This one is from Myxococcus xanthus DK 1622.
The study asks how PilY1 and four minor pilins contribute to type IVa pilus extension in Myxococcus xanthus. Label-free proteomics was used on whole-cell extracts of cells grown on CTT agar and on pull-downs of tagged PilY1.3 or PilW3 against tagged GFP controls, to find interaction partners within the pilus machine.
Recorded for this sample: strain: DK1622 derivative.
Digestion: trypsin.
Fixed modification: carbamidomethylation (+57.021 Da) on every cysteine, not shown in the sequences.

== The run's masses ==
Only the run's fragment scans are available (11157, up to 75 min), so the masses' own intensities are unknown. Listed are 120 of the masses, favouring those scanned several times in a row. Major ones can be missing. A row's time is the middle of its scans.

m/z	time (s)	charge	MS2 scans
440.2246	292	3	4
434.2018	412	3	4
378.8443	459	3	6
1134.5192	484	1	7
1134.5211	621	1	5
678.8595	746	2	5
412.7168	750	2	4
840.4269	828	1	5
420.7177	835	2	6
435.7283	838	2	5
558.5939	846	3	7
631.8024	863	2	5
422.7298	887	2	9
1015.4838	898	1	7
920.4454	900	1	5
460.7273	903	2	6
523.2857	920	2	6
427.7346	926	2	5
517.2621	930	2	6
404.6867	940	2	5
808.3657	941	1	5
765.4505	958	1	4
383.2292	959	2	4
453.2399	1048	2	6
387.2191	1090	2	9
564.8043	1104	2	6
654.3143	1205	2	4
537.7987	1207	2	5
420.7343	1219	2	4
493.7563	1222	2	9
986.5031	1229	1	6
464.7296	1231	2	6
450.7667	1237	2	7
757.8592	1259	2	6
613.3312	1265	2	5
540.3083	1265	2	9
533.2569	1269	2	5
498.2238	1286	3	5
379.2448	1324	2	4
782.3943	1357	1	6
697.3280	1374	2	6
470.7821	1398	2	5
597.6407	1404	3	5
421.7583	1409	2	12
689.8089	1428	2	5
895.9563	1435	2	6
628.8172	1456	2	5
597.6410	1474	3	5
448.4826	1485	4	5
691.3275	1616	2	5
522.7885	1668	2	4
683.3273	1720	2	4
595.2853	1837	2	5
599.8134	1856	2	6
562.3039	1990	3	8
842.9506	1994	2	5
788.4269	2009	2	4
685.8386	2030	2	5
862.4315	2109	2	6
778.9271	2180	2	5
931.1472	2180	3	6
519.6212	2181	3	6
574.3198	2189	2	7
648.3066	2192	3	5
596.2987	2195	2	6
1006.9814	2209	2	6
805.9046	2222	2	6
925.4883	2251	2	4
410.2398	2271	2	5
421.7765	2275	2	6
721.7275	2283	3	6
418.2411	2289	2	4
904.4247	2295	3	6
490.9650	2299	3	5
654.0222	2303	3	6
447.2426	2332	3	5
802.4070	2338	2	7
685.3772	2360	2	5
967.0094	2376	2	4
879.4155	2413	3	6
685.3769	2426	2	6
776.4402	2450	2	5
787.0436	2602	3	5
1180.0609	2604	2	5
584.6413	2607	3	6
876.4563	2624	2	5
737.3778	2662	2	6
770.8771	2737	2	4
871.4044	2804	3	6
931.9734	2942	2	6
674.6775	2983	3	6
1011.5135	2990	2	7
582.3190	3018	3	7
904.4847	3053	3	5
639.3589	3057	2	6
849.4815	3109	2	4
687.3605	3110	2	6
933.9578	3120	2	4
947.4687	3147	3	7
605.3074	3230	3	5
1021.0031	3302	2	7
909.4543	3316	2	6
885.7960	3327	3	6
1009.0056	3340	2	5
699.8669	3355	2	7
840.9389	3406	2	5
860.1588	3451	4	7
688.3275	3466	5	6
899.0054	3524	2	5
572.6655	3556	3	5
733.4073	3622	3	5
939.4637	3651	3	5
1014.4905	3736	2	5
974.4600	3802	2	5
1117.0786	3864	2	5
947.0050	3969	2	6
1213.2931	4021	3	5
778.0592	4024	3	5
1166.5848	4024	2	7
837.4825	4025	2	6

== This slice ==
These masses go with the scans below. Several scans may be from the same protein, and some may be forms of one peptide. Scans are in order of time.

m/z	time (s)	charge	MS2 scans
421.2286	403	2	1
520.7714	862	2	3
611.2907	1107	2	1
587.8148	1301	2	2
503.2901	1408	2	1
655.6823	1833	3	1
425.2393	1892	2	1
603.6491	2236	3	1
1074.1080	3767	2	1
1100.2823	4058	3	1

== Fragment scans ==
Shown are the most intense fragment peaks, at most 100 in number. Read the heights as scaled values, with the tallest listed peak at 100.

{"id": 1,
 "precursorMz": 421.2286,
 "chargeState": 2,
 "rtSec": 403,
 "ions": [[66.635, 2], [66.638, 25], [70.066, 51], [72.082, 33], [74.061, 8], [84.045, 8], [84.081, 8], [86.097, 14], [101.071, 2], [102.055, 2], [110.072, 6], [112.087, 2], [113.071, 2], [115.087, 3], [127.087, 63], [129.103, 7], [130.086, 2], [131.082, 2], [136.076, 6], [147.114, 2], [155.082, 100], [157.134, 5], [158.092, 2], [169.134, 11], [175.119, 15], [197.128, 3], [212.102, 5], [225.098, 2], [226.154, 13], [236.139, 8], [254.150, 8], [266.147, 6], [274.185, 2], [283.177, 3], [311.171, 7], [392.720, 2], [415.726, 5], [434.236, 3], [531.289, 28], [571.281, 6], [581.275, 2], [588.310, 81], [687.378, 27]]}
Sequences that fit: {"GPVGPSTAR": "99%"}
What each peak is: y1 at 175.119, y4 at 434.236, y5 at 531.289, y5^2 at 266.147, y6 at 588.310, y7 at 687.378, y8^2 at 392.720, b2 at 155.082, b3 at 254.150, b4 at 311.171, y1-NH3 at 158.092, y6-NH3 at 571.281, b3-H2O at 236.139, a2 at 127.087, a3 at 226.154, a4 at 283.177, internal PV-CO at 169.134, internal PV at 197.128, Imm-P at 70.066, Imm-V at 72.082, Imm-T at 74.061, Imm-R-NH3 at 112.087

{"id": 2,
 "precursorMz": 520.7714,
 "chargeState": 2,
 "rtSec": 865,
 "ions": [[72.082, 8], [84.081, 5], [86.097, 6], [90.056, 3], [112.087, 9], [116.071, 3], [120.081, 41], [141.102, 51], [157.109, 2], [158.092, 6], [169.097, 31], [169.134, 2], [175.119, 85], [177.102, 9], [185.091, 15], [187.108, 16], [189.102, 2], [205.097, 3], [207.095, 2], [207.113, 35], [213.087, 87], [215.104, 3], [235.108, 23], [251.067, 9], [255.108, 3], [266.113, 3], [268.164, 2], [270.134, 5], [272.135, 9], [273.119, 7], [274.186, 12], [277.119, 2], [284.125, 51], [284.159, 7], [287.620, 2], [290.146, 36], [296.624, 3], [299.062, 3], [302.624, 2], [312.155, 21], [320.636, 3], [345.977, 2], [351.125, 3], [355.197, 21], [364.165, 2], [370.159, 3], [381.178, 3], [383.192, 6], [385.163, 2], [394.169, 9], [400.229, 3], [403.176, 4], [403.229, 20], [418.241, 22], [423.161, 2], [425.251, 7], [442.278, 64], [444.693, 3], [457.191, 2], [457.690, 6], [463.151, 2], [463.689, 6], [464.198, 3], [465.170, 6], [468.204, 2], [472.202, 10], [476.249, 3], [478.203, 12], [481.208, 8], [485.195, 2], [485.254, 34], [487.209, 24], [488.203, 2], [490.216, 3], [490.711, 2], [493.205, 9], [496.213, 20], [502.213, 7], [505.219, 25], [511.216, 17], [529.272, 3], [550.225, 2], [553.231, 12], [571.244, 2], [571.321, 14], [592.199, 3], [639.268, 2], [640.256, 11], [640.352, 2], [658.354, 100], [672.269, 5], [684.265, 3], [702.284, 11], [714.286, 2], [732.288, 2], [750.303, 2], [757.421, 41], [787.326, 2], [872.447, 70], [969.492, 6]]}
Sequences that fit: {"APDVSEPAVR": "99%"}
What each peak is: y1 at 175.119, y2 at 274.186, y4 at 442.278, y5 at 571.321, y6 at 658.354, y7 at 757.421, y8 at 872.447, y9 at 969.492, y9^2 at 485.254, b2 at 169.097, b3 at 284.125, b4 at 383.192, y1-H2O at 157.109, y1-NH3 at 158.092, y4-NH3 at 425.251, y9-H2O^2 at 476.249, b3-H2O at 266.113, a2 at 141.102, a4 at 355.197, internal PD-CO at 185.091, internal VS at 187.108, internal PD at 213.087, internal DV at 215.104, internal PAV at 268.164, internal PDV at 312.155, Imm-V at 72.082, Imm-R-NH3 at 112.087

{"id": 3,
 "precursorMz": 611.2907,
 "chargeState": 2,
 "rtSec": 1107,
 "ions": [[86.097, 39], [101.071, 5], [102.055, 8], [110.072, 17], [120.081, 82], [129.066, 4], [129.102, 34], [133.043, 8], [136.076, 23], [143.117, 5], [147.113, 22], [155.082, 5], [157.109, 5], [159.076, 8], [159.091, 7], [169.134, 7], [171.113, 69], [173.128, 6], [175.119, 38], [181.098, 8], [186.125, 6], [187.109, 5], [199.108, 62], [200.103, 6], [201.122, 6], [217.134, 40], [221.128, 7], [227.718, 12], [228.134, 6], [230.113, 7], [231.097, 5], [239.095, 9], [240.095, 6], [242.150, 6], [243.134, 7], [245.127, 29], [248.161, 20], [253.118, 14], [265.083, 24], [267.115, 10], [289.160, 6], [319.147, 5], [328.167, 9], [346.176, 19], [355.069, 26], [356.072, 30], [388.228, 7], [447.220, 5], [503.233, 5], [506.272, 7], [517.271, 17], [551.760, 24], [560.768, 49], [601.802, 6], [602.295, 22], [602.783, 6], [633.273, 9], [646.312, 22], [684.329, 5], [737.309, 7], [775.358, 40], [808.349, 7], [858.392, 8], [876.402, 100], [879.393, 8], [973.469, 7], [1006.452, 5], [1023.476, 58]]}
Sequences that fit: {"TPFTEEEVNR": "99%"}
What each peak is: y1 at 175.119, y2 at 289.160, y3 at 388.228, y4 at 517.271, y5 at 646.312, y6 at 775.358, y7 at 876.402, y8 at 1023.476, y9^2 at 560.768, b2 at 199.108, b3 at 346.176, b4 at 447.220, y1-H2O at 157.109, y7-H2O at 858.392, y8-NH3 at 1006.452, y8-H2O^2 at 503.233, y9-H2O^2 at 551.760, b2-H2O at 181.098, b3-H2O at 328.167, a2 at 171.113, prec-H2O^2 at 602.295, prec-NH3^2 at 602.783, internal PF-CO at 217.134, internal TE at 231.097, internal PF at 245.127, Imm-E at 102.055, Imm-F at 120.081

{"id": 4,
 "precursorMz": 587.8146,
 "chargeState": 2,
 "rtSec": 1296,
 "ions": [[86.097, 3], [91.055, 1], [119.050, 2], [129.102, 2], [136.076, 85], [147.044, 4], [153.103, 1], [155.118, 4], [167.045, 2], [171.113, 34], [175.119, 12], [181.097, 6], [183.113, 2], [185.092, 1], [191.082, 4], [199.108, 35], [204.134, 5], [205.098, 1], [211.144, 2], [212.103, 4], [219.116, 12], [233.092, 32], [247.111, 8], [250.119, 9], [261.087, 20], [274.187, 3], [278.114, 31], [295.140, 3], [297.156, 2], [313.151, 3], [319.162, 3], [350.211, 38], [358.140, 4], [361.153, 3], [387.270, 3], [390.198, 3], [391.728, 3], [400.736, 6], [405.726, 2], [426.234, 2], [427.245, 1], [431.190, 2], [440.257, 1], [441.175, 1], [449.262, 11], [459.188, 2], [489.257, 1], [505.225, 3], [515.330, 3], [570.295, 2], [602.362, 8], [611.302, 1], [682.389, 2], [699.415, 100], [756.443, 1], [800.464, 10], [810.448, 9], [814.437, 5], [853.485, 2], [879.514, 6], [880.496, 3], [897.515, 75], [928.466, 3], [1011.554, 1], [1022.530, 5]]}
Sequences that fit: {"YNPTPSQIVR": "99%"}
What each peak is: y1 at 175.119, y2 at 274.187, y3 at 387.270, y4 at 515.330, y5 at 602.362, y6 at 699.415, y6^2 at 350.211, y7 at 800.464, y7^2 at 400.736, y8 at 897.515, y8^2 at 449.262, y9 at 1011.554, b2 at 278.114, y6-NH3 at 682.389, y7-H2O^2 at 391.728, y8-NH3 at 880.496, y8-H2O^2 at 440.257, b2-NH3 at 261.087, b3-NH3 at 358.140, b4-NH3 at 459.188, a2 at 250.119, internal PT-CO at 171.113, internal PT-H2O at 181.097, internal PS at 185.092, internal PT at 199.108, internal NP at 212.103, internal NPT-H2O at 295.140, internal NPT at 313.151, internal PSQI at 426.234, Imm-L/I at 86.097, Imm-Y at 136.076

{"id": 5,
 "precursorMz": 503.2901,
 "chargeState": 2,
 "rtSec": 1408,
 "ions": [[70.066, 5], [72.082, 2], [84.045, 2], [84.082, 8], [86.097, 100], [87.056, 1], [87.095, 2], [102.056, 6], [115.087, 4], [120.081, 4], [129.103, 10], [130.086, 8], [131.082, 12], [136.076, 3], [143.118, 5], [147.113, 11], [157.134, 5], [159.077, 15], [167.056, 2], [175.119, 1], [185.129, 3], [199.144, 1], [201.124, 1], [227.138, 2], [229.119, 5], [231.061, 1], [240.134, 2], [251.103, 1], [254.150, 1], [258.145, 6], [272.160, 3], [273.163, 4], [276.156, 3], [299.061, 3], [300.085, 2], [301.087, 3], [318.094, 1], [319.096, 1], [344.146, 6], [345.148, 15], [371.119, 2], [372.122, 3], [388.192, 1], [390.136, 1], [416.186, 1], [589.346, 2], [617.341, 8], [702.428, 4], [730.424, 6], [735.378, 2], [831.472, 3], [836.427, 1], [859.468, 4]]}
Sequences that fit: {"REAFLLEK": "90%"}
What each peak is: y1 at 147.113, y2 at 276.156, b5 at 617.341, b6 at 730.424, b7 at 859.468, y1-H2O at 129.103, y1-NH3 at 130.086, y2-H2O at 258.145, a5 at 589.346, a6 at 702.428, a7 at 831.472, Imm-E-H2O at 84.045, Imm-K-NH3 at 84.082, Imm-L/I at 86.097, Imm-E at 102.056, Imm-F at 120.081

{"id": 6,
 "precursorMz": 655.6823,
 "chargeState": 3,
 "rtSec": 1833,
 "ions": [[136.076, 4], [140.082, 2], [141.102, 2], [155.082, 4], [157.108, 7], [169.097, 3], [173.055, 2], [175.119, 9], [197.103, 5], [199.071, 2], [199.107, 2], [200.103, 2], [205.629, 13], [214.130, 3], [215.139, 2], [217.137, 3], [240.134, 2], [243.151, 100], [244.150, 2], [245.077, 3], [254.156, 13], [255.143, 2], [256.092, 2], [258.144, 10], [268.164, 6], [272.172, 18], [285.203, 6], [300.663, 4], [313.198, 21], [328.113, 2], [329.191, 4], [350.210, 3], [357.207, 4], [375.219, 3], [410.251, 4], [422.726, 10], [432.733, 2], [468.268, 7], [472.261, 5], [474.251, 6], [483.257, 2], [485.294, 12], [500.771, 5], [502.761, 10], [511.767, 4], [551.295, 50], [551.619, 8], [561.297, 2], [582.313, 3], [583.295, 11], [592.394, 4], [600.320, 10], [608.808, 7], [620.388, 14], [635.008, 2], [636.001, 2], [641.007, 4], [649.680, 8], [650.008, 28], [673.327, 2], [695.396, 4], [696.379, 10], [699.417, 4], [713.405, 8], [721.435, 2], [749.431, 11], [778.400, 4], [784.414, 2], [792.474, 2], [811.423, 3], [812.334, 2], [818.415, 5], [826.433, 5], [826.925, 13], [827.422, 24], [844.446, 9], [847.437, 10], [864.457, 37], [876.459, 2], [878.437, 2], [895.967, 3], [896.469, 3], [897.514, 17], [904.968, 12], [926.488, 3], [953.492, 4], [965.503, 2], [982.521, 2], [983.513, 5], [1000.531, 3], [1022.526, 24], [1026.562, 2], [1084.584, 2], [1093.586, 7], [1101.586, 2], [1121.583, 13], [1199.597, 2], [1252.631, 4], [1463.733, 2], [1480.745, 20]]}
Sequences that fit: {"RGVPPIEDTGVMLDGRPR": "99%"}
What each peak is: y1 at 175.119, y2 at 272.172, y4 at 485.294, y4^2 at 243.151, y5 at 600.320, y5^2 at 300.663, y6 at 713.405, y6^2 at 357.207, y7 at 844.446, y7^2 at 422.726, y8^2 at 472.261, y9 at 1000.531, y9^2 at 500.771, y10 at 1101.586, y10^2 at 551.295, y11^2 at 608.808, y12^2 at 673.327, y14^2 at 778.400, y15^2 at 826.925, y15^3 at 551.619, y16^2 at 876.459, y17^2 at 904.968, b2 at 214.130, b3 at 313.198, b4 at 410.251, b4^2 at 205.629, b5^2 at 254.156, b6 at 620.388, b7 at 749.431, b7^2 at 375.219, b8 at 864.457, b8^2 at 432.733, b9 at 965.503, b9^2 at 483.257, b10 at 1022.526, b10^2 at 511.767, b11^2 at 561.297, b12 at 1252.631, b14 at 1480.745, b16^2 at 847.437, b17^2 at 895.967, y1-H2O at 157.108, y2-NH3 at 255.143, y4-NH3 at 468.268, y5-H2O at 582.313, y5-NH3 at 583.295, y6-H2O at 695.396, y6-NH3 at 696.379, y7-H2O at 826.433, y7-NH3 at 827.422, y8-NH3 at 926.488, y9-H2O at 982.521, y9-NH3 at 983.513, y15-NH3^2 at 818.415, b2-NH3 at 197.103, b9-H2O^2 at 474.251, b10-H2O^2 at 502.761, a3 at 285.203, a6 at 592.394, a7 at 721.435, prec-H2O^3 at 649.680, prec-NH3^3 at 650.008, internal DG at 173.055, internal TGV-H2O at 240.134, internal ED at 245.077, internal TGV at 258.144, b17^2 iso1 at 896.469

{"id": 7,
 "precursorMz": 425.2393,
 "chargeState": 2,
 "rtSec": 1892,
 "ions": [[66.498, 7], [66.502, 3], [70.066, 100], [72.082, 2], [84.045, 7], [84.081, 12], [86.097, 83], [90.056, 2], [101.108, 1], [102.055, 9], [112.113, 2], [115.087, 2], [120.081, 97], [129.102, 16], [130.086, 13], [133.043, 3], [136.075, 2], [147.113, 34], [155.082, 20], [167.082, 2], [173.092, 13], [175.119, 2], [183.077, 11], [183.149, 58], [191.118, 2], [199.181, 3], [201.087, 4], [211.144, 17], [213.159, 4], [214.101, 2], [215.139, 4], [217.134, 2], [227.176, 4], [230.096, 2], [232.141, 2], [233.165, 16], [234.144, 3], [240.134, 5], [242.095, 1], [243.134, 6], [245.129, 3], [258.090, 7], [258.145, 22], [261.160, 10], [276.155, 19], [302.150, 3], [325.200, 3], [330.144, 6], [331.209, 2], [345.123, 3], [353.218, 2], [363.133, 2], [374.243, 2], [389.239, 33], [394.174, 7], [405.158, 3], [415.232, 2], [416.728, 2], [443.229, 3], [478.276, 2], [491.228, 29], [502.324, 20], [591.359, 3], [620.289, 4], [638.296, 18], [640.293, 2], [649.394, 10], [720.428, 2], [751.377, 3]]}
Sequences that fit: {"EAFLLEK": "99%"}
What each peak is: y1 at 147.113, y2 at 276.155, y3 at 389.239, y4 at 502.324, y5 at 649.394, y5^2 at 325.200, y6 at 720.428, b2 at 201.087, y1-H2O at 129.102, y1-NH3 at 130.086, y2-H2O at 258.145, b2-H2O at 183.077, b3-H2O at 330.144, b4-H2O at 443.229, a1 at 102.055, a2 at 173.092, prec-NH3^2 at 416.728, internal LL-CO at 199.181, internal LE-CO at 215.139, internal LL at 227.176, internal FL-CO at 233.165, internal LE at 243.134, internal FL at 261.160, internal FLL at 374.243, Imm-E-H2O at 84.045, Imm-K-NH3 at 84.081, Imm-L/I at 86.097, Imm-K at 101.108, Imm-F at 120.081

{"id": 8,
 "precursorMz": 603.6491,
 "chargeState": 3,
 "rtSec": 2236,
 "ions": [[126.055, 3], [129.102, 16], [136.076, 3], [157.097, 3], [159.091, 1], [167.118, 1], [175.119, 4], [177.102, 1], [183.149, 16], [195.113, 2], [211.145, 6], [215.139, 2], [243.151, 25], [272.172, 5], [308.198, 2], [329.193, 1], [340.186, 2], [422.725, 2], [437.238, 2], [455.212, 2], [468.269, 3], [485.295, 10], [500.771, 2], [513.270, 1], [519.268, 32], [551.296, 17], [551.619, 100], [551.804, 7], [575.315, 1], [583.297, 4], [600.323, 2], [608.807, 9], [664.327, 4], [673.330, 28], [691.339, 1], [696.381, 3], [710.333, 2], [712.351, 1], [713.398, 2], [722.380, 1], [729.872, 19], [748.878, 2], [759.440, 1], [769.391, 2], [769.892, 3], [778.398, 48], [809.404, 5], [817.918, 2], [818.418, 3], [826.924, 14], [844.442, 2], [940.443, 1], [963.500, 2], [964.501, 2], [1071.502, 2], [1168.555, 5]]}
Against scan 6, the neutral mass is about 156.10 Da lighter. Recurring here: that scan's y7^2, y9^2, y10^2, y11^2, y12^2, y14^2, y15^2 and y15^3. Shifted by that mass, divided by the ion's charge: scan 6's b3 to 157.097 (b2 here), b9 to 809.404 (b8 here), b16^2 to 769.391 (b15^2 here), b17^2 to 817.918 (b16^2 here).
Sequences that fit: {"GVPPIEDTGVMLDGRPR": "99%"}
What each peak is: y1 at 175.119, y2 at 272.172, y4 at 485.295, y4^2 at 243.151, y5 at 600.323, y7 at 844.442, y7^2 at 422.725, y9^2 at 500.771, y10^2 at 551.296, y11^2 at 608.807, y12^2 at 673.330, y13^2 at 729.872, y14^2 at 778.398, y14^3 at 519.268, y15^2 at 826.924, y15^3 at 551.619, b2 at 157.097, b8 at 809.404, b15^2 at 769.391, b16^2 at 817.918, y4-NH3 at 468.269, y5-NH3 at 583.297, y6-NH3 at 696.381, y12-H2O^2 at 664.327, y14-NH3^2 at 769.892, y15-NH3^2 at 818.418, b6-H2O at 575.315, a2 at 129.102, internal PP-CO at 167.118, internal PI-CO at 183.149, internal PP at 195.113, internal PI at 211.145, internal PPI at 308.198, internal PIE at 340.186, internal PPIE at 437.238, internal PIED at 455.212

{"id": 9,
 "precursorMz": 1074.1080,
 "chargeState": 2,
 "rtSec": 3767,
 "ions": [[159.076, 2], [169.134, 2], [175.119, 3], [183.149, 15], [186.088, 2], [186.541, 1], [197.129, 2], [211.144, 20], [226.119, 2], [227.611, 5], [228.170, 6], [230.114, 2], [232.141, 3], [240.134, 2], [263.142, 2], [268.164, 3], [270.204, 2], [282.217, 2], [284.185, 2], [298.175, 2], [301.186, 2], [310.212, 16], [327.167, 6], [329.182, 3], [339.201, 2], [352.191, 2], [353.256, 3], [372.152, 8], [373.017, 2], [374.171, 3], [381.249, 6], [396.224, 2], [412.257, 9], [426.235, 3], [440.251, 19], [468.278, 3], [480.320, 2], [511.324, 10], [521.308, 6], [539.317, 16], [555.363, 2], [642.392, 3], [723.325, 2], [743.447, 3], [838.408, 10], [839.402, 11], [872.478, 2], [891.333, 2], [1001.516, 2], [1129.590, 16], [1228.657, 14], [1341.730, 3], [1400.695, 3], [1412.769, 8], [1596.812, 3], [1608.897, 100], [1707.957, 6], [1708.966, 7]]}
Sequences that fit: {"TGAPIVPVAIVGAEETSPLLGR": "99%"}
What each peak is: y1 at 175.119, y2 at 232.141, y5 at 555.363, y6 at 642.392, y7 at 743.447, y8 at 872.478, y9 at 1001.516, y11 at 1129.590, y12 at 1228.657, y13 at 1341.730, y14 at 1412.769, y16 at 1608.897, y17 at 1707.957, b2 at 159.076, b3 at 230.114, b4 at 327.167, b5 at 440.251, b6 at 539.317, b6-H2O at 521.308, a5 at 412.257, a6 at 511.324, internal VP-CO at 169.134, internal PI-CO at 183.149, internal VP at 197.129, internal PI at 211.144, internal GAP at 226.119, internal PVA at 268.164, internal SPL at 298.175, internal PIV at 310.212, internal GAPI at 339.201, internal APIV at 381.249, internal PVAIV at 480.320, y17 iso1 at 1708.966

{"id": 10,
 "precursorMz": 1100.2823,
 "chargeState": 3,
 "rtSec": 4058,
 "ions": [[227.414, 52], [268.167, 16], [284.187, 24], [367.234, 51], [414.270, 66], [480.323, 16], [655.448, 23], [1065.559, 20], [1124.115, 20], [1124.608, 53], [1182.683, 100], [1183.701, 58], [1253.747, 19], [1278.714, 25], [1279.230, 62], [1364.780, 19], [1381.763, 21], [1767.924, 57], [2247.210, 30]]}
Sequences that fit: {"LALETNTPIVPVAVIGAEEQAPALMDLKPVAK": "90%"}
What each peak is: y4 at 414.270, y6 at 655.448, y11 at 1182.683, y12 at 1253.747, y13 at 1381.763, y17 at 1767.924, y22 at 2247.210, y22^2 at 1124.115, y25^2 at 1278.714, y13-NH3 at 1364.780, internal VPVA at 367.234, y22^2 iso1 at 1124.608

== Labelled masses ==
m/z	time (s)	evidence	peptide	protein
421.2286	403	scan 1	GPVGPSTAR	Outer membrane protein beta-barrel domain-containing protein (Q1D569)
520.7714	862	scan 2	APDVSEPAVR	Lipoprotein (Q1DEJ3)
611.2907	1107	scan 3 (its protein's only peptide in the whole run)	TPFTEEEVNR	Peptidase, M16B family member (Q1CVH3) (rests on one peptide)
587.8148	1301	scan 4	YNPTPSQIVR	Membrane protein (Q1D4W4)
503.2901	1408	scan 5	REAFLLEK	Lipoprotein (Q1DEJ3)
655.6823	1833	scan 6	RGVPPIEDTGVMLDGRPR	Membrane protein (Q1D4W4)
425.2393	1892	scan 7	EAFLLEK	Lipoprotein (Q1DEJ3)
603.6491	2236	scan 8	GVPPIEDTGVMLDGRPR	Membrane protein (Q1D4W4)
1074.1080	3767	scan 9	TGAPIVPVAIVGAEETSPLLGR	Acyltransferase (Q1D566)
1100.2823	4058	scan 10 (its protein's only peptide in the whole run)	LALETNTPIVPVAVIGAEEQAPALMDLKPVAK	Glycerol acyltransferase (A0AAE6FXK1) (rests on one peptide)

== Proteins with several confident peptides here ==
- Scans 2, 5 and 7: 3 peptides of Lipoprotein (MXAN_0662, Q1DEJ3). These scans cover residues 31-38 and 129-138 of its 174 residues.
- Scans 4, 6 and 8: 3 peptides of Membrane protein (MXAN_4134, Q1D4W4). These scans cover residues 248-265 and 450-459 of its 532 residues.